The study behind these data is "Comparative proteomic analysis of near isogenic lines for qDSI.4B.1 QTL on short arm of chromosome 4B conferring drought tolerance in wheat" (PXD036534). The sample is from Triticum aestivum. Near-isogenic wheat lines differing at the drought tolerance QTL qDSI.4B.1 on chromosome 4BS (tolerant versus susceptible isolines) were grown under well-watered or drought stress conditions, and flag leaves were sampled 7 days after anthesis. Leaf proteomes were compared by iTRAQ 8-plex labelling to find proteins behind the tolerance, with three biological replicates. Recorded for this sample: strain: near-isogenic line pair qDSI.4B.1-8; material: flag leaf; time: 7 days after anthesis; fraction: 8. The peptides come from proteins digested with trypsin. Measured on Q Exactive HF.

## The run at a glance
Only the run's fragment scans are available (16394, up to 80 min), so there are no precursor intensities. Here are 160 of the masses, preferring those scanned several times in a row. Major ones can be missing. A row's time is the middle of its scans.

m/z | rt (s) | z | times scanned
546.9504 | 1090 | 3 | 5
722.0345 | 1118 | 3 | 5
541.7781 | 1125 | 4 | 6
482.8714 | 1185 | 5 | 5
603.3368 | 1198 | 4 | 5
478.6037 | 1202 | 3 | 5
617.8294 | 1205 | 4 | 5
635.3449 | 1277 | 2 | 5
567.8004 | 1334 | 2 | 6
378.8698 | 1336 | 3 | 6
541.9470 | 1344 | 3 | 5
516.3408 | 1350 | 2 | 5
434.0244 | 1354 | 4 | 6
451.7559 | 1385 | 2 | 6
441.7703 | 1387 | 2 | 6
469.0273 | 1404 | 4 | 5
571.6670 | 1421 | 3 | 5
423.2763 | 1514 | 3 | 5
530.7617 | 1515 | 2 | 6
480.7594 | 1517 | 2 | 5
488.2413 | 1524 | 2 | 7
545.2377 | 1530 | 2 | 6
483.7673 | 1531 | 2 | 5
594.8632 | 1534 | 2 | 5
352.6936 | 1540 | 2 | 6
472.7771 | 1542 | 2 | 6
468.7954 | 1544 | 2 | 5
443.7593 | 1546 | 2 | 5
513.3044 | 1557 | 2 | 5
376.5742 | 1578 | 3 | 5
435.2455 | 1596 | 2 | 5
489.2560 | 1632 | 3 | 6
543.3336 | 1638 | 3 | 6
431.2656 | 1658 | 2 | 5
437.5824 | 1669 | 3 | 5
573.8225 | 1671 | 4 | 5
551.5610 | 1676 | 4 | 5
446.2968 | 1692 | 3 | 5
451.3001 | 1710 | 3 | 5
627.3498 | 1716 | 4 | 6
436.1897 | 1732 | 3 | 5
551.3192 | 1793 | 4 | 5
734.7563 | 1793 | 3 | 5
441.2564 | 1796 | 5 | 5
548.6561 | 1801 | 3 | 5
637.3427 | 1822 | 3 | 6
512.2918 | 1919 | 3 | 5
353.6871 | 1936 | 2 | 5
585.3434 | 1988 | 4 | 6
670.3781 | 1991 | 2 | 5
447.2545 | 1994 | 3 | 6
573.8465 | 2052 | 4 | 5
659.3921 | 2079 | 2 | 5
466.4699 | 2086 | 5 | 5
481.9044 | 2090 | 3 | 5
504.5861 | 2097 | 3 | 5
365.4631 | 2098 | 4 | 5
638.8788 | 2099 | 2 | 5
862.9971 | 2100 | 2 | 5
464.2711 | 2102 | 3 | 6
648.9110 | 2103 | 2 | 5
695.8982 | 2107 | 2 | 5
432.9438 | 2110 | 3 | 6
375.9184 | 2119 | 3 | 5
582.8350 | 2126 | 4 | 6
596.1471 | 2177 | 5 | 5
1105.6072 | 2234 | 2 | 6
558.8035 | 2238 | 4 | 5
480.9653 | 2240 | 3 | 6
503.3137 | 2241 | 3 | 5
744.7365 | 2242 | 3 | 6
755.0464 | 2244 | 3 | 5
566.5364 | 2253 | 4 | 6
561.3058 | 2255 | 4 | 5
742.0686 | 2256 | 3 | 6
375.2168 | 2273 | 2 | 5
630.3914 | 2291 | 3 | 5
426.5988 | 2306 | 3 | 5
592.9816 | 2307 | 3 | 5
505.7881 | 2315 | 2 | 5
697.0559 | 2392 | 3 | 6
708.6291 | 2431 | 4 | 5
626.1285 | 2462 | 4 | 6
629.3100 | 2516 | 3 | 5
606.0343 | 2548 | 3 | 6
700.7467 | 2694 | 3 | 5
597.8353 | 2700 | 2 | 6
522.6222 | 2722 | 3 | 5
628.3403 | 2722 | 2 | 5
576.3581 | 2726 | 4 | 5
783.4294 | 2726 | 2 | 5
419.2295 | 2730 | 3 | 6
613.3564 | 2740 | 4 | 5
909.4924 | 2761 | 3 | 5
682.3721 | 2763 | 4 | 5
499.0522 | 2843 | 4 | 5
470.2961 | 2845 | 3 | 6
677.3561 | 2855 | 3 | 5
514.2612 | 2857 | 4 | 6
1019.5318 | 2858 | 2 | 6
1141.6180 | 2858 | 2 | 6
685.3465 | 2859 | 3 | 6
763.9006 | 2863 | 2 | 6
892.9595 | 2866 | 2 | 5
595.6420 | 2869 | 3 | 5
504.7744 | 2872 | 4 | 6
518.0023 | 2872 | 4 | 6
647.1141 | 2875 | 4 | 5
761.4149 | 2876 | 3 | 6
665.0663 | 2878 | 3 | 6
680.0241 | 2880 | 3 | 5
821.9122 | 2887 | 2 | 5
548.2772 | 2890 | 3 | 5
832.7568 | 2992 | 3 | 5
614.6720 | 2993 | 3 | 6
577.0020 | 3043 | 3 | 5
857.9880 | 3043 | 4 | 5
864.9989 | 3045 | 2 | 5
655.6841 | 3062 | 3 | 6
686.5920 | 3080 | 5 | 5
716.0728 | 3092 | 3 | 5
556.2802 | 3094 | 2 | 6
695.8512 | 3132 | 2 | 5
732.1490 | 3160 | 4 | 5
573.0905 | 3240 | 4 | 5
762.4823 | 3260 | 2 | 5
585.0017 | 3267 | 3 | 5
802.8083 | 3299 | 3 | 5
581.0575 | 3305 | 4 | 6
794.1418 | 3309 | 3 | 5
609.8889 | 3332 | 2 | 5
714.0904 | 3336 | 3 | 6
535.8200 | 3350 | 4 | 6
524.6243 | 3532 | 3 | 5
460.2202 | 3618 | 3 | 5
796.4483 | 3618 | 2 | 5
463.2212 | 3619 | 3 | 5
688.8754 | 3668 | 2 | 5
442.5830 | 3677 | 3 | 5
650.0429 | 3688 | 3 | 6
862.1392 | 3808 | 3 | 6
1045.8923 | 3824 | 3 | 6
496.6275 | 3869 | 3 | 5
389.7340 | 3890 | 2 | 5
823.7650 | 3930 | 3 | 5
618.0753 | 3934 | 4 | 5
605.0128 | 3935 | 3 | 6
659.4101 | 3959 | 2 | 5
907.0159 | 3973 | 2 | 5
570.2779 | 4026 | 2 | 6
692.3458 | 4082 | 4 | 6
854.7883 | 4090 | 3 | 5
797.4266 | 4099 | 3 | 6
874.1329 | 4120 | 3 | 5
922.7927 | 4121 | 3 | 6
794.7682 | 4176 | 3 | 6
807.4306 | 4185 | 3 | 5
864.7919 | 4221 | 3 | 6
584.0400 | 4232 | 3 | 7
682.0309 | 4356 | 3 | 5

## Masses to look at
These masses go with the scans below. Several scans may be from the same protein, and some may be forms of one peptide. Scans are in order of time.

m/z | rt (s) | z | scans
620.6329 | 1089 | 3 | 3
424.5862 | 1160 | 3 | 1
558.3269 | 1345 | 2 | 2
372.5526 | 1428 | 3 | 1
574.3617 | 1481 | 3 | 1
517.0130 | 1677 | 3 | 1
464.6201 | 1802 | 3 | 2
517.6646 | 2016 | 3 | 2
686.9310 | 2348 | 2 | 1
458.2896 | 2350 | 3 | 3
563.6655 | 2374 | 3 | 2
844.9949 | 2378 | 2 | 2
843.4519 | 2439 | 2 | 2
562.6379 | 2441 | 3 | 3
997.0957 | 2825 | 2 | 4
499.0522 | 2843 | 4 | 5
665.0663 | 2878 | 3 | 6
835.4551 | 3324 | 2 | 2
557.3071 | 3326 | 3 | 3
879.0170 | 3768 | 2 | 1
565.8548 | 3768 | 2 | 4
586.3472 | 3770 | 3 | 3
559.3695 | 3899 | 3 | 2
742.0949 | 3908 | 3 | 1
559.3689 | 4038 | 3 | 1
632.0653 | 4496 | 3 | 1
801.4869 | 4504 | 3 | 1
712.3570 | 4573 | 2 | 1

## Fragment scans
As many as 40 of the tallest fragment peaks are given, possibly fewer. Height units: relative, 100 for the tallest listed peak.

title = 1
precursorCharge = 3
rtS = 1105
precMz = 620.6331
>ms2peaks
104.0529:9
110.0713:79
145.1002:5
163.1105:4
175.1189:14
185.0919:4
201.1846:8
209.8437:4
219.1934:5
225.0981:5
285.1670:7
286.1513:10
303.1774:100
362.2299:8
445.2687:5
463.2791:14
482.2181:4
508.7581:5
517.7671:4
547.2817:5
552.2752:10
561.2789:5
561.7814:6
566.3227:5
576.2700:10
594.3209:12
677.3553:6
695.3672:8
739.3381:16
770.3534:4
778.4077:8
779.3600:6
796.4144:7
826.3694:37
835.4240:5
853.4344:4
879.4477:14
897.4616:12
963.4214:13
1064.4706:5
Peak labels: 303.1774 y2+ | 110.0713 Imm-H | 826.3694 y7+ | 739.3381 y6+ | 463.2791 b2+ | 175.1189 y1+ | 879.4477 b6-H2O+ | 963.4214 y8+ | 594.3209 b3+ | 897.4616 b6+ | 576.2700 y5+ | 286.1513 y2-NH3+ | 552.2752 b8-H2O++ | 104.0529 Imm-M | 695.3672 b4+ | 362.2299 b1+ | 778.4077 b5-H2O+ | 285.1670 y2-H2O+ | 796.4144 b5+ | 677.3553 b4-H2O+ | 561.7814 b8++ M+1 | 779.3600 b12++ | 445.2687 b2-H2O+ | 561.2789 b8++ | 508.7581 b7-H2O++ | 1064.4706 y9+ | 225.0981 internal HS | 566.3227 a3+ | 770.3534 b12-H2O++ | 517.7671 b7++ | 482.2181 y8++
Matches: {"[iTRAQ8plex]-GTMTTTHSYTGDQR": "99%"}
Protein: Glyceraldehyde-3-phosphate dehydrogenase (LOC123098850, A0A3B6JMT4)

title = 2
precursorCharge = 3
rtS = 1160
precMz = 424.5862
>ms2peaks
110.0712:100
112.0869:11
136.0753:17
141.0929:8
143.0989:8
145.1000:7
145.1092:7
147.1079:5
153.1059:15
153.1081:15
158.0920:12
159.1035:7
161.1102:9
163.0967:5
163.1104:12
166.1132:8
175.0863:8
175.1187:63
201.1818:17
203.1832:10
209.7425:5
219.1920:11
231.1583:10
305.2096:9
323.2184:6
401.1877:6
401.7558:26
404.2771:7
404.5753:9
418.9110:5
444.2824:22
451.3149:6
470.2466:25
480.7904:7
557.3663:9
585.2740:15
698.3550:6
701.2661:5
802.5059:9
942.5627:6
Peak labels: 110.0712 Imm-H | 175.1187 y1+ | 401.7558 b4++ | 470.2466 y4+ | 585.2740 y5+ | 158.0920 y1-NH3+ | 112.0869 Imm-R-NH3 | 231.1583 b1++ | 557.3663 b2-NH3+ | 802.5059 b4+ | 305.2096 whole tag | 480.7904 b6++ | 942.5627 b6-H2O+ | 698.3550 y6+ | 418.9110 p-NH3+++
Matches: {"[iTRAQ8plex]-RLLDASHR": "99%"}
Protein: Glyceraldehyde-3-phosphate dehydrogenase (LOC123098850, A0A3B6JMT4)

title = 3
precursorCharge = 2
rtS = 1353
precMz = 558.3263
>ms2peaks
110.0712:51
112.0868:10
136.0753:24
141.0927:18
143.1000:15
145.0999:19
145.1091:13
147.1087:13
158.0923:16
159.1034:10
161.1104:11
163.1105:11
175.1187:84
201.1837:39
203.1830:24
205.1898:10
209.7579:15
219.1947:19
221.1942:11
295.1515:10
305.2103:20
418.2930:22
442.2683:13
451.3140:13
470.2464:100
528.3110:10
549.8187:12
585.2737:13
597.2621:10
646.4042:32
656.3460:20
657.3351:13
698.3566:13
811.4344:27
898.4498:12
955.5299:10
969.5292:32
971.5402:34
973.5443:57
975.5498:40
Relative to scan 2, this peptide measures about 156.10 Da lighter. The peaks in common include scan 2's y1+, y4+, y5+ and y6+. Moved by the same mass: scan 2's b4+ to 646.4042 (b3+ here).
Peak labels: 470.2464 y4+ | 175.1187 y1+ | 110.0712 Imm-H | 646.4042 b3+ | 418.2930 b1+ | 305.2103 whole tag | 158.0923 y1-NH3+ | 585.2737 y5+ | 698.3566 y6+ | 549.8187 p-NH3++ | 112.0868 Imm-R-NH3 | 295.1515 y2-NH3+
Matches: {"[iTRAQ8plex]-LLDASHR": "95%"}
Protein: Glyceraldehyde-3-phosphate dehydrogenase (LOC123098850, A0A3B6JMT4)

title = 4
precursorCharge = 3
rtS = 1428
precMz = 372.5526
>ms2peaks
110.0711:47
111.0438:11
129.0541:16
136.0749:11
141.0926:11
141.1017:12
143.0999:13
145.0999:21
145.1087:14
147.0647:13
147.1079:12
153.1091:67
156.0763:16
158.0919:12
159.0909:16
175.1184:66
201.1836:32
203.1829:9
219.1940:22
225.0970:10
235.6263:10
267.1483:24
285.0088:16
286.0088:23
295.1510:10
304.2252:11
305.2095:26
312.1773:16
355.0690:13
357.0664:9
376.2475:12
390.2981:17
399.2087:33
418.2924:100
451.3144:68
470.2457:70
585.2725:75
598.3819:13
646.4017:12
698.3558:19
The same neutral mass as scan 3, at another charge. Recurring here: that scan's b1+, b3+, y1+, y4+, y5+ and y6+.
Peak labels: 418.2924 b1+ | 585.2725 y5+ | 470.2457 y4+ | 175.1184 y1+ | 110.0711 Imm-H | 399.2087 y3+ | 305.2095 whole tag | 698.3558 y6+ | 390.2981 a1+ | 312.1773 y2+ | 646.4017 b3+ | 158.0919 y1-NH3+ | 225.0970 internal SH | 295.1510 y2-NH3+ | 235.6263 y4++
Matches: {"[iTRAQ8plex]-LLDASHR": "99%"}
Protein: Glyceraldehyde-3-phosphate dehydrogenase (LOC123098850, A0A3B6JMT4)

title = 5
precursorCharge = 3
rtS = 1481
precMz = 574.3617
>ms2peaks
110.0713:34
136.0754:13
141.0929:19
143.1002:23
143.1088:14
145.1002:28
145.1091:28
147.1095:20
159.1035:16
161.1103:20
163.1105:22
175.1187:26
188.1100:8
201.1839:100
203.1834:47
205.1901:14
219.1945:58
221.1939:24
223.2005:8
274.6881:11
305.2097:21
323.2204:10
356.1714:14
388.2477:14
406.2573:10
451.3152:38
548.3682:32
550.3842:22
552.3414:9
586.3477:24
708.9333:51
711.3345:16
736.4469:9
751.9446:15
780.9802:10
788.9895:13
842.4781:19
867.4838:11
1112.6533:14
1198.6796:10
Peak labels: 451.3152 y1+ | 586.3477 b5++ | 550.3842 y2+ | 305.2097 whole tag | 406.2573 b1+ | 736.4469 y4+
Matches: {"[iTRAQ8plex]-TFK[iTRAQ8plex]ADVK[iTRAQ8plex]": "80%"}
Protein: Glyceraldehyde-3-phosphate dehydrogenase (LOC123098850, A0A3B6JMT4), if the peptide is right

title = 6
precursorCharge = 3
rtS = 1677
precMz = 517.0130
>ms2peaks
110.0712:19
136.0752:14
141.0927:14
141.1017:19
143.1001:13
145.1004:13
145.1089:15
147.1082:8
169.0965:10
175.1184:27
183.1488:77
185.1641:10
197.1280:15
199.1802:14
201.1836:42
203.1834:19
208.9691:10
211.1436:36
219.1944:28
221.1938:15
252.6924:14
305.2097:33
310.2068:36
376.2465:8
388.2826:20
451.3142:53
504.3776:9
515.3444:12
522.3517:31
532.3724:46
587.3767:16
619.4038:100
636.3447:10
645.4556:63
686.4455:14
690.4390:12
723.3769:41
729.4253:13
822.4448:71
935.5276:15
Peak labels: 619.4038 y3+ | 645.4556 b3+ | 451.3142 y1+ | 532.3724 b2+ | 310.2068 y3++ | 305.2097 whole tag | 522.3517 y2+ | 515.3444 b2-NH3+ | 690.4390 y4+ | 504.3776 a2+
Matches: {"K[iTRAQ8plex]VIITAPAK[iTRAQ8plex]": "90%"}
Protein: Glyceraldehyde-3-phosphate dehydrogenase (LOC123098850, A0A3B6JMT4)

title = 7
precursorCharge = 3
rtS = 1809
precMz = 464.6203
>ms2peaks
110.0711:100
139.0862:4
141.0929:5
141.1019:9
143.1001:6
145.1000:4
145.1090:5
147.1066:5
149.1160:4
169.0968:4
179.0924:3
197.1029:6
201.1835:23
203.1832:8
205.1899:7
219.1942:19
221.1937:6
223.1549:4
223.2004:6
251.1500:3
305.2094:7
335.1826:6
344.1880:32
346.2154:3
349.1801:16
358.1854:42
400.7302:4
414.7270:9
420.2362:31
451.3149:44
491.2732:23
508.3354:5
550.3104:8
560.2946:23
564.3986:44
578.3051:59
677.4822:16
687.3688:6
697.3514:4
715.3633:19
Peak labels: 110.0711 Imm-H | 578.3051 b3+ | 564.3986 y2+ | 451.3149 y1+ | 358.1854 b4++ | 420.2362 b1+ | 560.2946 b3-H2O+ | 491.2732 b2+ | 715.3633 b4+ | 349.1801 b4-H2O++ | 677.4822 y3+ | 414.7270 b5++ | 550.3104 a3+ | 305.2094 whole tag | 687.3688 a4+ | 697.3514 b4-H2O+ | 223.1549 internal HL-CO | 251.1500 internal HL
Matches: {"[iTRAQ8plex]-N[Deamidated]ASHLLK[iTRAQ8plex]": "99%"}
Protein: Glyceraldehyde-3-phosphate dehydrogenase (LOC123098850, A0A3B6JMT4)

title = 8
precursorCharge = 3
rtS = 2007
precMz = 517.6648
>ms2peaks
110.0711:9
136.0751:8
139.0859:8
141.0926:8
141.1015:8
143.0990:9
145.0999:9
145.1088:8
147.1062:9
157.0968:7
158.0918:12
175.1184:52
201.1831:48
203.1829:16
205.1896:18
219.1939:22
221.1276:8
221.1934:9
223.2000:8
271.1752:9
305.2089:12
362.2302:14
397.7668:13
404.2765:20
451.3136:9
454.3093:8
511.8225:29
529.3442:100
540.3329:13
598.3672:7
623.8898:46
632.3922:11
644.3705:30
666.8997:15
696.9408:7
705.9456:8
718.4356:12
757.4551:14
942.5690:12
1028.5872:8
Peak labels: 529.3442 y5+ | 175.1184 y1+ | 623.8898 b7-NH3++ | 644.3705 y6+ | 511.8225 b4++ | 757.4551 y7+ | 362.2302 b1+ | 397.7668 b2++ | 540.3329 b5++ | 718.4356 internal K[iTRAQ8plex]LN[Deamidated]G | 305.2089 whole tag | 158.0918 y1-NH3+ | 632.3922 b7++ | 271.1752 y2-NH3+ | 454.3093 b3++
Matches: {"[iTRAQ8plex]-GK[iTRAQ8plex]LN[Deamidated]GIALR": "99%"}
Protein: Glyceraldehyde-3-phosphate dehydrogenase (LOC123098850, A0A3B6JMT4)

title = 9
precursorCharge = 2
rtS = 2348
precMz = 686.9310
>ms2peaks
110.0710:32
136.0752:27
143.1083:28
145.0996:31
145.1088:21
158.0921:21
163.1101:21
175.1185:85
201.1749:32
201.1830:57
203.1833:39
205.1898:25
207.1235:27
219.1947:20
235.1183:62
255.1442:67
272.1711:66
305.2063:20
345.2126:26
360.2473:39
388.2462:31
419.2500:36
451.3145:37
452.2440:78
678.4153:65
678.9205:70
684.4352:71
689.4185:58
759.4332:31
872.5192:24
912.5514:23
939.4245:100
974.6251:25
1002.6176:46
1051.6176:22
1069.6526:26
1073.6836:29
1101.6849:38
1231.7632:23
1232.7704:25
Peak labels: 175.1185 y1+ | 684.4352 y6+ | 678.9205 p-NH3++ M+1 | 255.1442 y2-NH3+ | 272.1711 y2+ | 678.4153 p-NH3++ | 689.4185 b3+ | 1002.6176 b6+ | 1101.6849 b7+ | 1073.6836 a7+ | 974.6251 a6+ | 912.5514 y8+ | 158.0921 y1-NH3+
Matches: {"[iTRAQ8plex]-RLDVTLVPR": "99%"}
Protein: Polyphenol oxidase (TaPPO, A0A9R1LFS0)

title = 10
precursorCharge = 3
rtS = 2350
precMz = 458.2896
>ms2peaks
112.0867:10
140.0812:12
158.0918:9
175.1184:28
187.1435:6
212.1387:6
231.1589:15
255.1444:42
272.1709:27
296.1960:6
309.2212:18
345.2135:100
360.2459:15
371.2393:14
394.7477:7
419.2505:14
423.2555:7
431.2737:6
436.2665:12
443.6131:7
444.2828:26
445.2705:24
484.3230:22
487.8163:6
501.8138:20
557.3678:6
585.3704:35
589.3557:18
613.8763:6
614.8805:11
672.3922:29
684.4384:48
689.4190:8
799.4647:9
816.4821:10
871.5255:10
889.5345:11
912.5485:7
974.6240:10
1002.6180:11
The same neutral mass as scan 9, in a different charge state and at about the same time. The peaks in common include that scan's b3+, b6+, y1+, y2+, y6+ and y8+.
Peak labels: 345.2135 b3++ | 684.4384 y6+ | 255.1444 y2-NH3+ | 585.3704 y5+ | 672.3922 b3-NH3+ | 175.1184 y1+ | 272.1709 y2+ | 445.2705 b5++ | 484.3230 y4+ | 501.8138 b6++ | 231.1589 b1++ | 371.2393 y3+ | 436.2665 b5-H2O++ | 1002.6180 b6+ | 889.5345 b5+ | 974.6240 a6+ | 871.5255 b5-H2O+ | 112.0867 Imm-R-NH3 | 799.4647 y7+ | 158.0918 y1-NH3+ | 689.4190 b3+ | 394.7477 b4++ | 912.5485 y8+ | 557.3678 b2-NH3+
Matches: {"[iTRAQ8plex]-RLDVTLVPR": "99%"}
Protein: Polyphenol oxidase (TaPPO, A0A9R1LFS0)

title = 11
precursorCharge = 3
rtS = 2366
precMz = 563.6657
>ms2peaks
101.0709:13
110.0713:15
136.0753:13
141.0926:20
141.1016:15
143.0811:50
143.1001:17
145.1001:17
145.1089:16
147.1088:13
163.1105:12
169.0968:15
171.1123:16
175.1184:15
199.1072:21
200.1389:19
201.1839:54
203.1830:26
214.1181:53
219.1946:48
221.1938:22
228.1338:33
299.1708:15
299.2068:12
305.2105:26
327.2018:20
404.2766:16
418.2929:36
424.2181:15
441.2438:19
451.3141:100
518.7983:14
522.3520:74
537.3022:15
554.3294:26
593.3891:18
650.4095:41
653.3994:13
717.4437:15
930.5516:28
Peak labels: 451.3141 y1+ | 522.3520 y2+ | 214.1181 b3+ | 143.0811 b2+ | 650.4095 y4+ | 228.1338 internal LN | 554.3294 b6+ | 305.2105 whole tag | 199.1072 internal PT | 327.2018 b4+ | 441.2438 b5+ | 200.1389 internal LN-CO | 593.3891 y3+ | 171.1123 internal PT-CO | 424.2181 b5-NH3+ | 299.1708 internal ALN | 537.3022 b6-NH3+ | 518.7983 y8++ | 653.3994 b7+ | 299.2068 a4+
Matches: {"AAALNIVPTSTGAAK[iTRAQ8plex]": "99%"}
Protein: Glyceraldehyde-3-phosphate dehydrogenase (LOC123098850, A0A3B6JMT4)

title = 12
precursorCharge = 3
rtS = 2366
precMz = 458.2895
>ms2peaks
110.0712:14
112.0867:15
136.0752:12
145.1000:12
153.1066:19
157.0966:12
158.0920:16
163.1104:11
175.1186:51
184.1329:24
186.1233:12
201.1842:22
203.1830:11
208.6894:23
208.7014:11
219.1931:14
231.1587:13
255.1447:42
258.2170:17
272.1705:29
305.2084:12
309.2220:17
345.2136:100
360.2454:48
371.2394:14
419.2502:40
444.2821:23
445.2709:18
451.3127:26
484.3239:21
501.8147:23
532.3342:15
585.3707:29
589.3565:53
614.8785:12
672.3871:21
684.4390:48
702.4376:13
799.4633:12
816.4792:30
Same precursor as scan 10 and at about the same time. Shared peaks include scan 10's b6++, y1+, y2+, y3+, y4+, y5+, y6+ and y7+.
Peak labels: 345.2136 b3++ | 175.1186 y1+ | 684.4390 y6+ | 255.1447 y2-NH3+ | 585.3707 y5+ | 272.1705 y2+ | 501.8147 b6++ | 484.3239 y4+ | 445.2709 b5++ | 158.0920 y1-NH3+ | 112.0867 Imm-R-NH3 | 371.2394 y3+ | 231.1587 b1++ | 799.4633 y7+ | 186.1233 y3++
Matches: {"[iTRAQ8plex]-RLDVTLVPR": "99%"}
Protein: Polyphenol oxidase (TaPPO, A0A9R1LFS0)

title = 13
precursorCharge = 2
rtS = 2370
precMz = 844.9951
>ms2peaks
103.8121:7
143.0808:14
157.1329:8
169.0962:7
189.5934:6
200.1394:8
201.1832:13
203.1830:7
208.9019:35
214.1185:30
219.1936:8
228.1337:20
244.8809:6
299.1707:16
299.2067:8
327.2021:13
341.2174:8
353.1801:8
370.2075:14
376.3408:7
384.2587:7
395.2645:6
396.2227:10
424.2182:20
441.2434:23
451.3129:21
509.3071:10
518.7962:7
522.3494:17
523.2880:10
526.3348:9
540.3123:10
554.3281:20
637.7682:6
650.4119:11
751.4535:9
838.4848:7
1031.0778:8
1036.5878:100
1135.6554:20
Same neutral mass as scan 11, at another charge and at about the same time. Shared peaks include that scan's b3+, b4+, b5+, b6+, y1+, y2+, y4+ and y8++.
Peak labels: 1036.5878 y8+ | 214.1185 b3+ | 441.2434 b5+ | 451.3129 y1+ | 554.3281 b6+ | 424.2182 b5-NH3+ | 1135.6554 y9+ | 228.1337 internal LN | 522.3494 y2+ | 299.1707 internal ALN | 370.2075 internal AALN | 143.0808 b2+ | 327.2021 b4+ | 650.4119 y4+ | 751.4535 y5+ | 526.3348 a6+ | 341.2174 internal LNI | 299.2067 a4+ | 200.1394 internal LN-CO | 518.7962 y8++ | 838.4848 y6+
Matches: {"AAALNIVPTSTGAAK[iTRAQ8plex]": "99%"}
Protein: Glyceraldehyde-3-phosphate dehydrogenase (LOC123098850, A0A3B6JMT4)

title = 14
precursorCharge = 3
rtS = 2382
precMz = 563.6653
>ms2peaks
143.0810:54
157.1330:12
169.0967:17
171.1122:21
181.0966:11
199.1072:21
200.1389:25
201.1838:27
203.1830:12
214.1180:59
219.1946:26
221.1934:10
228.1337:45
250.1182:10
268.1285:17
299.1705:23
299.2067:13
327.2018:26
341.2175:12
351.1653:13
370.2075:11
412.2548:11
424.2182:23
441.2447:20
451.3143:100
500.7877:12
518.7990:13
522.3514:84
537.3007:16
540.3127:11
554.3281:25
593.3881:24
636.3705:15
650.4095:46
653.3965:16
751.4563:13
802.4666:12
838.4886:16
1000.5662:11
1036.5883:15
Same precursor as scan 11 and at about the same time. Shared peaks include that scan's b5+, b6+, b7+, y1+, y2+, y3+, y4+ and y8++.
Peak labels: 451.3143 y1+ | 522.3514 y2+ | 214.1180 b3+ | 143.0810 b2+ | 650.4095 y4+ | 228.1337 internal LN | 327.2018 b4+ | 554.3281 b6+ | 200.1389 internal LN-CO | 593.3881 y3+ | 424.2182 b5-NH3+ | 299.1705 internal ALN | 199.1072 internal PT | 171.1122 internal PT-CO | 441.2447 b5+ | 537.3007 b6-NH3+ | 838.4886 y6+ | 653.3965 b7+ | 636.3705 b7-NH3+ | 1036.5883 y8+ | 751.4563 y5+ | 518.7990 y8++ | 299.2067 a4+ | 341.2175 internal LNI | 181.0966 internal PT-H2O | 412.2548 internal ALNI | 370.2075 internal AALN
Matches: {"AAALNIVPTSTGAAK[iTRAQ8plex]": "99%"}
Protein: Glyceraldehyde-3-phosphate dehydrogenase (LOC123098850, A0A3B6JMT4)

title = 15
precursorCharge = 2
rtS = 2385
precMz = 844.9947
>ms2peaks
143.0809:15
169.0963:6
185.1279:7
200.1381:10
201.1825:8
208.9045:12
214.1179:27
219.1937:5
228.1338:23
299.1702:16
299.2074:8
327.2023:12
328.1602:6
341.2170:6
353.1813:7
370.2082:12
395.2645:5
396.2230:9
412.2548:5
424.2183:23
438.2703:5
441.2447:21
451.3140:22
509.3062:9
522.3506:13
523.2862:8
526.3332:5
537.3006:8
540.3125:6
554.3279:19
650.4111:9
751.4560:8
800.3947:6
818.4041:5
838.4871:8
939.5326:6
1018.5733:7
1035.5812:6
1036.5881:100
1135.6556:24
The same neutral mass as scan 11, in a different charge state and at about the same time. Recurring here: scan 11's b2+, b3+, b4+, b5+, b6+, y1+, y2+ and y4+.
Peak labels: 1036.5881 y8+ | 214.1179 b3+ | 1135.6556 y9+ | 424.2183 b5-NH3+ | 228.1338 internal LN | 451.3140 y1+ | 441.2447 b5+ | 554.3279 b6+ | 299.1702 internal ALN | 143.0809 b2+ | 522.3506 y2+ | 327.2023 b4+ | 370.2082 internal AALN | 200.1381 internal LN-CO | 650.4111 y4+ | 299.2074 a4+ | 537.3006 b6-NH3+ | 838.4871 y6+ | 751.4560 y5+ | 1018.5733 y8-H2O+ | 185.1279 internal AL | 341.2170 internal LNI | 939.5326 y7+ | 412.2548 internal ALNI | 526.3332 a6+
Matches: {"AAALNIVPTSTGAAK[iTRAQ8plex]": "99%"}
Protein: Glyceraldehyde-3-phosphate dehydrogenase (LOC123098850, A0A3B6JMT4)

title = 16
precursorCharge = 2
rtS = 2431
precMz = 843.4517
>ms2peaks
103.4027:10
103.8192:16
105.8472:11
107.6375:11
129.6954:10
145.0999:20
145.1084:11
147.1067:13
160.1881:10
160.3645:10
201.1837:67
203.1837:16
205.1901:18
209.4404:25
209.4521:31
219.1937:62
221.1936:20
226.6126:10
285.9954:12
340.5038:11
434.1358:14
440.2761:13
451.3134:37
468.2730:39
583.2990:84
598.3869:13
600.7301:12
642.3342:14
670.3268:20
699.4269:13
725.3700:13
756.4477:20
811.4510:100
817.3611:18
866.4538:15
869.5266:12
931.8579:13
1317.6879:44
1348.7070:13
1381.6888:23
Peak labels: 811.4510 p-CH4SO++ | 583.2990 b2+ | 468.2730 b1+ | 451.3134 y1+ | 756.4477 y4+ | 670.3268 b3+ | 817.3611 b4+ | 642.3342 a3+ | 440.2761 a1+ | 598.3869 y2+ | 699.4269 y3+ | 869.5266 y5+
Matches: {"[iTRAQ8plex]-YDSM[Oxidation]LGTFK[iTRAQ8plex]": "99%"}
Protein: Glyceraldehyde-3-phosphate dehydrogenase (LOC123098850, A0A3B6JMT4)

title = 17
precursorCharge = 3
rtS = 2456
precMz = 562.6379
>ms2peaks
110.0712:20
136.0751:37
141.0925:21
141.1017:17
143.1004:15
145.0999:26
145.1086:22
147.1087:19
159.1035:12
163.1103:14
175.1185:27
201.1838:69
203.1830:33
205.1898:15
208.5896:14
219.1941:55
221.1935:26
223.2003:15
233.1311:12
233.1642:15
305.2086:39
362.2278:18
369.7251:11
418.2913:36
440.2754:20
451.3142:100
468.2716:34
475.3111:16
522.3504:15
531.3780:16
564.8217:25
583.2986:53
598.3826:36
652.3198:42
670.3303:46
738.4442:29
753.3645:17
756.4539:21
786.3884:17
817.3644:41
The same neutral mass as scan 16, in a different charge state and at about the same time. The peaks in common include that scan's b1+, b2+, b3+, b4+, y1+, y2+ and y4+.
Peak labels: 451.3142 y1+ | 583.2986 b2+ | 670.3303 b3+ | 652.3198 b3-H2O+ | 817.3644 b4+ | 305.2086 whole tag | 136.0751 Imm-Y | 598.3826 y2+ | 468.2716 b1+ | 738.4442 y4-H2O+ | 756.4539 y4+ | 440.2754 a1+ | 753.3645 b4-CH4SO+ | 369.7251 y4-H2O++
Matches: {"[iTRAQ8plex]-YDSM[Oxidation]LGTFK[iTRAQ8plex]": "99%"}
Protein: Glyceraldehyde-3-phosphate dehydrogenase (LOC123098850, A0A3B6JMT4)

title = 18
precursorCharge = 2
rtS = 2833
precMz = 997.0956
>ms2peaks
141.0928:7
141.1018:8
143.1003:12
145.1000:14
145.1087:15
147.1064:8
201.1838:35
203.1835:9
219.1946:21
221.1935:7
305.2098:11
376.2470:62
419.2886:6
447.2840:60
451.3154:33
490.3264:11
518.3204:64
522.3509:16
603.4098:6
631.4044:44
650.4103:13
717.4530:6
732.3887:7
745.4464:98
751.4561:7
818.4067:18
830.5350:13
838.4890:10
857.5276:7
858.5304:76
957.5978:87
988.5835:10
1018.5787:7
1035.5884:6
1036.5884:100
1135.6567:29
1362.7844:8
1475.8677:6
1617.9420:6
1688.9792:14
Against scan 13, the neutral mass is about 304.20 Da heavier. The peaks in common include scan 13's y1+, y2+, y4+, y5+, y6+, y8+ and y9+. Shifted by that mass: scan 13's b2+ to 447.2840, b3+ to 518.3204, b4+ to 631.4044, b5+ to 745.4464, b6+ to 858.5304.
Peak labels: 1036.5884 y8+ | 745.4464 b5+ | 957.5978 b7+ | 858.5304 b6+ | 518.3204 b3+ | 376.2470 b1+ | 447.2840 b2+ | 631.4044 b4+ | 451.3154 y1+ | 1135.6567 y9+ | 522.3509 y2+ | 650.4103 y4+ | 830.5350 a6+ | 490.3264 a3+ | 305.2098 whole tag | 988.5835 p-NH3++ | 838.4890 y6+ | 1362.7844 y11+ | 751.4561 y5+ | 1018.5787 y8-H2O+ | 717.4530 a5+ | 419.2886 a2+ | 1475.8677 y12+ | 603.4098 a4+ | 1617.9420 y14+
Matches: {"[iTRAQ8plex]-AAALNIVPTSTGAAK[iTRAQ8plex]": "99%"}
Protein: Glyceraldehyde-3-phosphate dehydrogenase (LOC123098850, A0A3B6JMT4)

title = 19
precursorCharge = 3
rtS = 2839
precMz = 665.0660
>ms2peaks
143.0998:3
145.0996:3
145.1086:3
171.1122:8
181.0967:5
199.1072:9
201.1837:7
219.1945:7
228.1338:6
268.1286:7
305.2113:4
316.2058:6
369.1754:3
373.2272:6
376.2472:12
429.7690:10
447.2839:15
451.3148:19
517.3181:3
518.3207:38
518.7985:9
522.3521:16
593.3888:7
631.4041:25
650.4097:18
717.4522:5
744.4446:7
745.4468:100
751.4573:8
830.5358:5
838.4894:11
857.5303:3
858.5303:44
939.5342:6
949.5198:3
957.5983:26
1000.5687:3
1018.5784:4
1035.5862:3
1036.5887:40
Same neutral mass as scan 18, in a different charge state and at about the same time. Shared peaks include scan 18's b6+, b7+, y1+, y2+, y4+, y5+, y6+ and y8+.
Peak labels: 745.4468 b5+ | 858.5303 b6+ | 1036.5887 y8+ | 518.3207 b3+ | 957.5983 b7+ | 631.4041 b4+ | 451.3148 y1+ | 650.4097 y4+ | 522.3521 y2+ | 447.2839 b2+ | 376.2472 b1+ | 838.4894 y6+ | 199.1072 internal PT | 518.7985 y8++ | 171.1122 internal PT-CO | 751.4573 y5+ | 593.3888 y3+ | 228.1338 internal LN | 939.5342 y7+ | 830.5358 a6+ | 717.4522 a5+ | 181.0967 internal PT-H2O | 1018.5784 y8-H2O+ | 305.2113 whole tag
Matches: {"[iTRAQ8plex]-AAALNIVPTSTGAAK[iTRAQ8plex]": "99%"}
Protein: Glyceraldehyde-3-phosphate dehydrogenase (LOC123098850, A0A3B6JMT4)

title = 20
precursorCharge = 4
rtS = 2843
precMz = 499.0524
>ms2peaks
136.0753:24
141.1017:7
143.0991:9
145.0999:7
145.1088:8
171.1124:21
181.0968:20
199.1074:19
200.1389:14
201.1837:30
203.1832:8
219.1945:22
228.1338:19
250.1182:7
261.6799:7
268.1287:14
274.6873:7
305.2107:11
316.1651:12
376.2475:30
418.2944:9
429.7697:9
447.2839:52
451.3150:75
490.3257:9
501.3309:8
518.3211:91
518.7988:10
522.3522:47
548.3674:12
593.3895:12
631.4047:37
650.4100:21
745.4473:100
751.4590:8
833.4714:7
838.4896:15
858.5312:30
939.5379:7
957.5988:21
Same neutral mass as scan 18, at another charge and at about the same time. Recurring here: scan 18's b5+, b6+, b7+, y1+, y2+, y4+, y5+ and y6+.
Peak labels: 745.4473 b5+ | 518.3211 b3+ | 451.3150 y1+ | 447.2839 b2+ | 522.3522 y2+ | 631.4047 b4+ | 858.5312 b6+ | 376.2475 b1+ | 957.5988 b7+ | 650.4100 y4+ | 171.1124 internal PT-CO | 181.0968 internal PT-H2O | 228.1338 internal LN | 199.1074 internal PT | 838.4896 y6+ | 200.1389 internal LN-CO | 593.3895 y3+ | 305.2107 whole tag | 518.7988 y8++ | 490.3257 a3+ | 751.4590 y5+ | 939.5379 y7+ | 261.6799 y2++
Matches: {"[iTRAQ8plex]-AAALNIVPTSTGAAK[iTRAQ8plex]": "99%"}
Protein: Glyceraldehyde-3-phosphate dehydrogenase (LOC123098850, A0A3B6JMT4)

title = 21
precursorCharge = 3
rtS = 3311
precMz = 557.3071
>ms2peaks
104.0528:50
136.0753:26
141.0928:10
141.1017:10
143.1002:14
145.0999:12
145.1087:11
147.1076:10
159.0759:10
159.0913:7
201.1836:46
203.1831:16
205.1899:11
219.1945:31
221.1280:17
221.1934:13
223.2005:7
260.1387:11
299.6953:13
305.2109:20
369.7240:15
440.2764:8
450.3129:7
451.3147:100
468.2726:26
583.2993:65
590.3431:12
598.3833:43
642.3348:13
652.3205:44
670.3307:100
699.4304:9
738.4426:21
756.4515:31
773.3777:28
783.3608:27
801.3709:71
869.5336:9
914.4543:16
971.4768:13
Against scan 16, this peptide measures about 15.99 Da lighter. The peaks in common include that scan's b1+, b2+, b3+, y1+, y2+, y3+, y4+ and y5+. Shifted by that mass: scan 16's b4+ to 801.3709.
Peak labels: 670.3307 b3+ | 451.3147 y1+ | 801.3709 b4+ | 583.2993 b2+ | 104.0528 Imm-M | 652.3205 b3-H2O+ | 598.3833 y2+ | 756.4515 y4+ | 773.3777 a4+ | 783.3608 b4-H2O+ | 468.2726 b1+ | 136.0753 Imm-Y | 738.4426 y4-H2O+ | 305.2109 whole tag | 914.4543 b5+ | 369.7240 y4-H2O++ | 971.4768 b6+ | 299.6953 y2++ | 642.3348 a3+ | 159.0759 internal GT | 699.4304 y3+ | 869.5336 y5+ | 440.2764 a1+
Matches: {"[iTRAQ8plex]-YDSMLGTFK[iTRAQ8plex]": "99%"}
Protein: Glyceraldehyde-3-phosphate dehydrogenase (LOC123098850, A0A3B6JMT4)

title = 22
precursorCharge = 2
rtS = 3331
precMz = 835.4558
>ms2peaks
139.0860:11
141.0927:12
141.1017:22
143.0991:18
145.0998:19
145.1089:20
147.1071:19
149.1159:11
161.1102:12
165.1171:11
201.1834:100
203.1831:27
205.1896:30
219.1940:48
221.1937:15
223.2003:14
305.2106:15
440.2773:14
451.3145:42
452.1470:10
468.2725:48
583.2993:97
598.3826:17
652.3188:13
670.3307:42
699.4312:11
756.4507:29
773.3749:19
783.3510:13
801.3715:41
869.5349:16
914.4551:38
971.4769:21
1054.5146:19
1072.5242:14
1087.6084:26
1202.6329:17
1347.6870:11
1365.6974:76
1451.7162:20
The same neutral mass as scan 21, at another charge and at about the same time. Shared peaks include that scan's b4+, b5+, b6+, y1+, y2+, y3+, y4+ and y5+.
Peak labels: 583.2993 b2+ | 468.2725 b1+ | 670.3307 b3+ | 451.3145 y1+ | 801.3715 b4+ | 914.4551 b5+ | 756.4507 y4+ | 1087.6084 y7+ | 971.4769 b6+ | 773.3749 a4+ | 1054.5146 b7-H2O+ | 598.3826 y2+ | 1202.6329 y8+ | 869.5349 y5+ | 305.2106 whole tag | 440.2773 a1+ | 1072.5242 b7+ | 652.3188 b3-H2O+ | 699.4312 y3+
Matches: {"[iTRAQ8plex]-YDSMLGTFK[iTRAQ8plex]": "99%"}
Protein: Glyceraldehyde-3-phosphate dehydrogenase (LOC123098850, A0A3B6JMT4)

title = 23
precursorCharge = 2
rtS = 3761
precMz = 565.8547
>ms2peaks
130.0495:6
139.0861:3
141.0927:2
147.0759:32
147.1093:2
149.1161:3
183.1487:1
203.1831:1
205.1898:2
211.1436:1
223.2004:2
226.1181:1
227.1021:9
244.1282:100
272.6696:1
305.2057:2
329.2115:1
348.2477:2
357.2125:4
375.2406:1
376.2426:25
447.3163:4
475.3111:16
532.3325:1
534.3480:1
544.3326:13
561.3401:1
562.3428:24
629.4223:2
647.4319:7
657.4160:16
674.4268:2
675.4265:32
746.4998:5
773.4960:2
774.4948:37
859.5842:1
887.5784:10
Peak labels: 244.1282 y2+ | 774.4948 b5+ | 147.0759 y1+ | 675.4265 b4+ | 376.2426 b1+ | 562.3428 b3+ | 657.4160 b4-H2O+ | 475.3111 b2+ | 544.3326 b3-H2O+ | 887.5784 b6+ | 227.1021 y2-NH3+ | 647.4319 a4+ | 130.0495 y1-NH3+ | 746.4998 a5+ | 357.2125 y3+ | 447.3163 a2+ | 348.2477 a1+ | 534.3480 a3+ | 211.1436 internal LP | 859.5842 a6+ | 226.1181 y2-H2O+ | 183.1487 internal LP-CO
Matches: {"[iTRAQ8plex]-AVSLVLPQ": "99%"}
Protein: Glyceraldehyde-3-phosphate dehydrogenase (LOC123098850, A0A3B6JMT4)

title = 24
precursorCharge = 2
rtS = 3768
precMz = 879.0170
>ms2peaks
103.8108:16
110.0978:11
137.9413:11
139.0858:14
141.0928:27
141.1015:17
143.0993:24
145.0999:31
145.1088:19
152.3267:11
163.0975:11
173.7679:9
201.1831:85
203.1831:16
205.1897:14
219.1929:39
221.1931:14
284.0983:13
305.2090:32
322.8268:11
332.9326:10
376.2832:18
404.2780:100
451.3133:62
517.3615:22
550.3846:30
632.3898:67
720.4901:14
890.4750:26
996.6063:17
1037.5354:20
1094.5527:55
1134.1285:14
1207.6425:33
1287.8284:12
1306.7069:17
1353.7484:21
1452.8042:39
Peak labels: 404.2780 b1+ | 632.3898 b3+ | 451.3133 y1+ | 1094.5527 b7+ | 1207.6425 b8+ | 305.2090 whole tag | 550.3846 y2+ | 890.4750 b5+ | 517.3615 b2+ | 1353.7484 y9+ | 1037.5354 b6+ | 376.2832 a1+ | 1306.7069 b9+ | 996.6063 y6+ | 720.4901 y4+
Matches: {"[iTRAQ8plex]-VLDEEFGIVK[iTRAQ8plex]": "99%"}
Protein: Glyceraldehyde-3-phosphate dehydrogenase (LOC123098850, A0A3B6JMT4)

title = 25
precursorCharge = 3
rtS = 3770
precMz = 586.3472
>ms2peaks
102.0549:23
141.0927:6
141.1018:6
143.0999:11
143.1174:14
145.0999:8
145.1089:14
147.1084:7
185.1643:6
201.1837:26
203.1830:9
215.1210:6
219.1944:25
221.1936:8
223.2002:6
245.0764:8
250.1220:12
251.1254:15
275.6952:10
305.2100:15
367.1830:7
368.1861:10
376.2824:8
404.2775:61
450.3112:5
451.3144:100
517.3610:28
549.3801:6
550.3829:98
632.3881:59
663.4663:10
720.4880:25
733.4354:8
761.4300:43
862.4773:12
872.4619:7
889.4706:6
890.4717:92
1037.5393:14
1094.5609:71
Same neutral mass as scan 24, at another charge and at about the same time. Shared peaks include that scan's b2+, b3+, b5+, b6+, b7+, y1+, y2+ and y4+.
Peak labels: 451.3144 y1+ | 550.3829 y2+ | 890.4717 b5+ | 1094.5609 b7+ | 404.2775 b1+ | 632.3881 b3+ | 761.4300 b4+ | 517.3610 b2+ | 720.4880 y4+ | 102.0549 Imm-E | 305.2100 whole tag | 1037.5393 b6+ | 862.4773 a5+ | 275.6952 y2++ | 663.4663 y3+ | 376.2824 a1+ | 245.0764 internal DE | 733.4354 a4+ | 872.4619 b5-H2O+
Matches: {"[iTRAQ8plex]-VLDEEFGIVK[iTRAQ8plex]": "99%"}
Protein: Glyceraldehyde-3-phosphate dehydrogenase (LOC123098850, A0A3B6JMT4)

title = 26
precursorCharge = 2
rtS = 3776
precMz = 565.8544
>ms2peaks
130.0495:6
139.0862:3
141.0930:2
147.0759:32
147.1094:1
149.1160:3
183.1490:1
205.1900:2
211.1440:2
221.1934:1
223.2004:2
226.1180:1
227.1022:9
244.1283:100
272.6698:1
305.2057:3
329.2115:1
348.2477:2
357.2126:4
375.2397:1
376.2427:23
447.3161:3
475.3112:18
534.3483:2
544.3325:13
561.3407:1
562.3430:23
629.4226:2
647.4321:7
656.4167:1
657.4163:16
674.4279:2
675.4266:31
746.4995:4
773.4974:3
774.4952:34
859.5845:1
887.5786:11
The same precursor as scan 23 and at about the same time. Recurring here: that scan's b2+, b3+, b4+, b5+, b6+, y1+, y2+ and y3+.
Peak labels: 244.1283 y2+ | 774.4952 b5+ | 147.0759 y1+ | 675.4266 b4+ | 376.2427 b1+ | 562.3430 b3+ | 475.3112 b2+ | 657.4163 b4-H2O+ | 544.3325 b3-H2O+ | 887.5786 b6+ | 227.1022 y2-NH3+ | 647.4321 a4+ | 130.0495 y1-NH3+ | 357.2126 y3+ | 746.4995 a5+ | 447.3161 a2+ | 348.2477 a1+ | 534.3483 a3+ | 211.1440 internal LP | 859.5845 a6+ | 183.1490 internal LP-CO | 226.1180 y2-H2O+
Matches: {"[iTRAQ8plex]-AVSLVLPQ": "99%"}
Protein: Glyceraldehyde-3-phosphate dehydrogenase (LOC123098850, A0A3B6JMT4)

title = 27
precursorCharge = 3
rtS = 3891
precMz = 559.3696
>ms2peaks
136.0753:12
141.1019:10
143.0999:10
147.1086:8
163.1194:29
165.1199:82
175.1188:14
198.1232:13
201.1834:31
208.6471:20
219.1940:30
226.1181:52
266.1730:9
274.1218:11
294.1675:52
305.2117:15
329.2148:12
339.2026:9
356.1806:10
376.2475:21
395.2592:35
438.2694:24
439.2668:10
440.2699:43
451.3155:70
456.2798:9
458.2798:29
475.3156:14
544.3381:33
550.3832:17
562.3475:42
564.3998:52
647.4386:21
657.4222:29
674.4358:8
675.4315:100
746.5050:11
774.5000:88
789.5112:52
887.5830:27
Against scan 23, this peptide measures about 545.39 Da heavier. Shared peaks include that scan's b1+, b2+, b3+, b4+, b5+ and b6+. Shifted by that mass: scan 23's y2+ to 789.5112 (y4+ here).
Peak labels: 675.4315 b4+ | 774.5000 b5+ | 451.3155 y1+ | 226.1181 internal PQ | 789.5112 y4+ | 564.3998 y2+ | 562.3475 b3+ | 395.2592 y4++ | 544.3381 b3-H2O+ | 657.4222 b4-H2O+ | 887.5830 b6+ | 438.2694 internal VLPQ | 647.4386 a4+ | 376.2475 b1+ | 305.2117 whole tag | 475.3156 b2+ | 198.1232 internal PQ-CO | 746.5050 a5+ | 339.2026 internal LPQ
Matches: {"[iTRAQ8plex]-AVSLVLPQLK[iTRAQ8plex]": "99%"}
Protein: Glyceraldehyde-3-phosphate dehydrogenase (LOC123098850, A0A3B6JMT4)

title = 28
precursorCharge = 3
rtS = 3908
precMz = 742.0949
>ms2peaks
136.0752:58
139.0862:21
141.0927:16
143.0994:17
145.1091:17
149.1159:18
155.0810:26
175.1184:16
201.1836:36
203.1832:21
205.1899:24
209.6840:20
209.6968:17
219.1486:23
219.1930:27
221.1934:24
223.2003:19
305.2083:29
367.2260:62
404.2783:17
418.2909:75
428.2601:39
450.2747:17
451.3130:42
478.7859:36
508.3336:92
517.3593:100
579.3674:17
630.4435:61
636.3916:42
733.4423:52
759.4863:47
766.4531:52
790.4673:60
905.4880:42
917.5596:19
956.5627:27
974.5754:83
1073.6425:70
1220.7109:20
Peak labels: 517.3593 b2+ | 508.3336 y2+ | 974.5754 b7+ | 418.2909 b1+ | 1073.6425 b8+ | 367.2260 y5++ | 630.4435 b3+ | 790.4673 y6+ | 733.4423 y5+ | 759.4863 b4+ | 451.3130 y1+ | 905.4880 y7+ | 636.3916 y4+ | 305.2083 whole tag | 956.5627 b7-H2O+ | 155.0810 internal GP | 1220.7109 b9+ | 917.5596 b6+ | 579.3674 y3+
Matches: {"[iTRAQ8plex]-IVIEGTGVFVDGPGAGK[iTRAQ8plex]": "99%"}
Protein: Glyceraldehyde-3-phosphate dehydrogenase (LOC123098850, A0A3B6JMT4)

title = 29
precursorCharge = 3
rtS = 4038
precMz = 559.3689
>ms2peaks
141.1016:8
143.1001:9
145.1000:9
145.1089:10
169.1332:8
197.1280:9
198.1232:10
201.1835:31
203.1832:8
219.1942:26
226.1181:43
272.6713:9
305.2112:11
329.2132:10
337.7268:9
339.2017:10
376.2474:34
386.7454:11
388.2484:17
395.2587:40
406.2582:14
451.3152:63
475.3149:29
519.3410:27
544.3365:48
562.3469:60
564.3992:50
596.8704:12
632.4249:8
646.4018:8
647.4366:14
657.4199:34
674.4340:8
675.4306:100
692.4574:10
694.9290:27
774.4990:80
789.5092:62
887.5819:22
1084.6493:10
Same precursor as scan 27, but 2 min later. Recurring here: scan 27's b3+, b4+, b5+, b6+, y1+, y2+, y4+ and y4++.
Peak labels: 675.4306 b4+ | 774.4990 b5+ | 451.3152 y1+ | 789.5092 y4+ | 562.3469 b3+ | 564.3992 y2+ | 544.3365 b3-H2O+ | 226.1181 internal PQ | 395.2587 y4++ | 657.4199 b4-H2O+ | 376.2474 b1+ | 475.3149 b2+ | 887.5819 b6+ | 647.4366 a4+ | 305.2112 whole tag | 386.7454 y4-NH3++ | 692.4574 y3+ | 198.1232 internal PQ-CO | 339.2017 internal LPQ
Matches: {"[iTRAQ8plex]-AVSLVLPQLK[iTRAQ8plex]": "99%"}
Protein: Glyceraldehyde-3-phosphate dehydrogenase (LOC123098850, A0A3B6JMT4)

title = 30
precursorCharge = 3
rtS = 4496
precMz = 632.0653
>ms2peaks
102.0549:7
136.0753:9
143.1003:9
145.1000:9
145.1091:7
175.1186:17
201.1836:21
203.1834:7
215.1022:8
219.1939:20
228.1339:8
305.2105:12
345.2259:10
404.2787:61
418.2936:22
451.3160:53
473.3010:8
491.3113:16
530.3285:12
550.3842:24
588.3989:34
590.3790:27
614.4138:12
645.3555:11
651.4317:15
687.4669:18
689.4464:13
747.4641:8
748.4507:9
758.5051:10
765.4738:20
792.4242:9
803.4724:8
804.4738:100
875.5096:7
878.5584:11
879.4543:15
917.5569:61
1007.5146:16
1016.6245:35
Peak labels: 804.4738 b5+ | 917.5569 b6+ | 404.2787 b1+ | 451.3160 y1+ | 1016.6245 b7+ | 590.3790 b3+ | 550.3842 y2+ | 765.4738 y4+ | 491.3113 b2+ | 651.4317 y3+ | 689.4464 b4+ | 305.2105 whole tag | 878.5584 y5+ | 748.4507 y4-NH3+ | 228.1339 internal IN | 747.4641 y4-H2O+ | 473.3010 b2-H2O+ | 215.1022 internal VD
Matches: {"[iTRAQ8plex]-VSVVDLVINTVK[iTRAQ8plex]": "99%"}
Protein: Glyceraldehyde-3-phosphate dehydrogenase (LOC123098850, A0A3B6JMT4)

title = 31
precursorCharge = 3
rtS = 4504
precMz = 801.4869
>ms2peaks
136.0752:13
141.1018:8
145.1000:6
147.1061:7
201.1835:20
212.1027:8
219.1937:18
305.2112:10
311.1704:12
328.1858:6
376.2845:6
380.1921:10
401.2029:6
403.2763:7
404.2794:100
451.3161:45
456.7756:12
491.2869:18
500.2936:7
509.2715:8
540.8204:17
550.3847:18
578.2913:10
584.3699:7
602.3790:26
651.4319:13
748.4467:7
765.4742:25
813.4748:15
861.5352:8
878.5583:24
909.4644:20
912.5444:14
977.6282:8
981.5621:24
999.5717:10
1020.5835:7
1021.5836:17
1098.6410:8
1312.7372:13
Compared with scan 30, this peptide measures about 508.26 Da heavier. Shared peaks include that scan's b1+, y1+, y2+, y3+, y4+ and y5+. Moved by the same mass: that scan's b2+ to 999.5717 (b7+ here), b3+ to 1098.6410 (b8+ here), b5+ to 1312.7372 (b10+ here).
Peak labels: 404.2794 b1+ | 451.3161 y1+ | 602.3790 b3+ | 765.4742 y4+ | 981.5621 b7-H2O+ | 878.5583 y5+ | 550.3847 y2+ | 813.4748 b5+ | 912.5444 b6+ | 651.4319 y3+ | 1312.7372 b10+ | 311.1704 internal PNV | 999.5717 b7+ | 305.2112 whole tag | 212.1027 internal PN | 509.2715 internal PTPNV | 1098.6410 b8+ | 977.6282 y6+ | 861.5352 y5-NH3+ | 584.3699 b3-H2O+ | 748.4467 y4-NH3+ | 401.2029 internal SVVD | 328.1858 internal VDL | 376.2845 a1+
Matches: {"[iTRAQ8plex]-VPTPNVSVVDLVINTVK[iTRAQ8plex]": "99%"}
Protein: Glyceraldehyde-3-phosphate dehydrogenase (LOC123098850, A0A3B6JMT4)

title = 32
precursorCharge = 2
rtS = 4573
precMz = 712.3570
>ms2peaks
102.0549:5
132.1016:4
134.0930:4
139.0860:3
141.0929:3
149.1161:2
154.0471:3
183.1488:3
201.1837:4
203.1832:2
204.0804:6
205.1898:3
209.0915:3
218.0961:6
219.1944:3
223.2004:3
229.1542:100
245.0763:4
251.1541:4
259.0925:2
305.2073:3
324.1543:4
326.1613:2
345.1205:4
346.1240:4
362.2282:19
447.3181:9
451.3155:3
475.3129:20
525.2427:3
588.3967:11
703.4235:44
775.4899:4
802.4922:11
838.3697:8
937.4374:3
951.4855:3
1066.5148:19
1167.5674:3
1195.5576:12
Peak labels: 229.1542 y2+ | 703.4235 b4+ | 475.3129 b2+ | 362.2282 b1+ | 1066.5148 b7+ | 1195.5576 b8+ | 802.4922 b5+ | 588.3967 b3+ | 447.3181 a2+ | 102.0549 Imm-E | 132.1016 y1+ | 245.0763 internal DE | 951.4855 b6+ | 1167.5674 a8+
Matches: {"[iTRAQ8plex]-GILDVC[Methylthio]DEPL": "99%"}
Protein: Glyceraldehyde-3-phosphate dehydrogenase (LOC123098850, A0A3B6JMT4)

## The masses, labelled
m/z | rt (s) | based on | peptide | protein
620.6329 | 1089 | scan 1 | [iTRAQ8plex]-GTMTTTHSYTGDQR | Glyceraldehyde-3-phosphate dehydrogenase (A0A3B6JMT4)
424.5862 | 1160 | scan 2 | [iTRAQ8plex]-RLLDASHR | Glyceraldehyde-3-phosphate dehydrogenase (A0A3B6JMT4)
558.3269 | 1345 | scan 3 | [iTRAQ8plex]-LLDASHR | Glyceraldehyde-3-phosphate dehydrogenase (A0A3B6JMT4)
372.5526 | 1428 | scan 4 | [iTRAQ8plex]-LLDASHR | Glyceraldehyde-3-phosphate dehydrogenase (A0A3B6JMT4)
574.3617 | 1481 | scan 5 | [iTRAQ8plex]-TFK[iTRAQ8plex]ADVK[iTRAQ8plex] (uncertain) | Glyceraldehyde-3-phosphate dehydrogenase (A0A3B6JMT4), if the peptide is right
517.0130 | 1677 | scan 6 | K[iTRAQ8plex]VIITAPAK[iTRAQ8plex] | Glyceraldehyde-3-phosphate dehydrogenase (A0A3B6JMT4)
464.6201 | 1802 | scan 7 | [iTRAQ8plex]-N[Deamidated]ASHLLK[iTRAQ8plex] | Glyceraldehyde-3-phosphate dehydrogenase (A0A3B6JMT4)
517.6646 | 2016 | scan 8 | [iTRAQ8plex]-GK[iTRAQ8plex]LN[Deamidated]GIALR | Glyceraldehyde-3-phosphate dehydrogenase (A0A3B6JMT4)
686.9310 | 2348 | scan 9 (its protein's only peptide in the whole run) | [iTRAQ8plex]-RLDVTLVPR | TaPPO (rests on one peptide)
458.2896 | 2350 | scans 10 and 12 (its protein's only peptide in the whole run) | [iTRAQ8plex]-RLDVTLVPR | TaPPO (rests on one peptide)
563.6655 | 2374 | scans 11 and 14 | AAALNIVPTSTGAAK[iTRAQ8plex] | Glyceraldehyde-3-phosphate dehydrogenase (A0A3B6JMT4)
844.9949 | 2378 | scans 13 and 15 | AAALNIVPTSTGAAK[iTRAQ8plex] | Glyceraldehyde-3-phosphate dehydrogenase (A0A3B6JMT4)
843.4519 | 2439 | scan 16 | [iTRAQ8plex]-YDSM[Oxidation]LGTFK[iTRAQ8plex] | Glyceraldehyde-3-phosphate dehydrogenase (A0A3B6JMT4)
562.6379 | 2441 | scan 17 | [iTRAQ8plex]-YDSM[Oxidation]LGTFK[iTRAQ8plex] | Glyceraldehyde-3-phosphate dehydrogenase (A0A3B6JMT4)
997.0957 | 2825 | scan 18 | [iTRAQ8plex]-AAALNIVPTSTGAAK[iTRAQ8plex] | Glyceraldehyde-3-phosphate dehydrogenase (A0A3B6JMT4)
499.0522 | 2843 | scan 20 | [iTRAQ8plex]-AAALNIVPTSTGAAK[iTRAQ8plex] | Glyceraldehyde-3-phosphate dehydrogenase (A0A3B6JMT4)
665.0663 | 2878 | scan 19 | [iTRAQ8plex]-AAALNIVPTSTGAAK[iTRAQ8plex] | Glyceraldehyde-3-phosphate dehydrogenase (A0A3B6JMT4)
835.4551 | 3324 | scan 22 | [iTRAQ8plex]-YDSMLGTFK[iTRAQ8plex] | Glyceraldehyde-3-phosphate dehydrogenase (A0A3B6JMT4)
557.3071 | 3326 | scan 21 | [iTRAQ8plex]-YDSMLGTFK[iTRAQ8plex] | Glyceraldehyde-3-phosphate dehydrogenase (A0A3B6JMT4)
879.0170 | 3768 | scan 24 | [iTRAQ8plex]-VLDEEFGIVK[iTRAQ8plex] | Glyceraldehyde-3-phosphate dehydrogenase (A0A3B6JMT4)
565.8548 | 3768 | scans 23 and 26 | [iTRAQ8plex]-AVSLVLPQ | Glyceraldehyde-3-phosphate dehydrogenase (A0A3B6JMT4)
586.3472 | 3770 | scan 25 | [iTRAQ8plex]-VLDEEFGIVK[iTRAQ8plex] | Glyceraldehyde-3-phosphate dehydrogenase (A0A3B6JMT4)
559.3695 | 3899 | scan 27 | [iTRAQ8plex]-AVSLVLPQLK[iTRAQ8plex] | Glyceraldehyde-3-phosphate dehydrogenase (A0A3B6JMT4)
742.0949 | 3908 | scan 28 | [iTRAQ8plex]-IVIEGTGVFVDGPGAGK[iTRAQ8plex] | Glyceraldehyde-3-phosphate dehydrogenase (A0A3B6JMT4)
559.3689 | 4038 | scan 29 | [iTRAQ8plex]-AVSLVLPQLK[iTRAQ8plex] | Glyceraldehyde-3-phosphate dehydrogenase (A0A3B6JMT4)
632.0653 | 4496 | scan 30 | [iTRAQ8plex]-VSVVDLVINTVK[iTRAQ8plex] | Glyceraldehyde-3-phosphate dehydrogenase (A0A3B6JMT4)
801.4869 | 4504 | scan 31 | [iTRAQ8plex]-VPTPNVSVVDLVINTVK[iTRAQ8plex] | Glyceraldehyde-3-phosphate dehydrogenase (A0A3B6JMT4)
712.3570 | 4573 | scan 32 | [iTRAQ8plex]-GILDVC[Methylthio]DEPL | Glyceraldehyde-3-phosphate dehydrogenase (A0A3B6JMT4)

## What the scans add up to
- Scans 1, 2, 3, 4, 6, 7, 8, 11, 13, 14, 15, 16, 17, 18, 19, 20, 21, 22, 23, 24, 25, 26, 27, 28, 29, 30, 31 and 32: 15 peptides of Glyceraldehyde-3-phosphate dehydrogenase (LOC123098850, A0A3B6JMT4). These scans cover residues 117-132, 170-186, 194-202, 242-272, 279-329 and 351-360 of its 444 residues. Scan 5 may belong here too.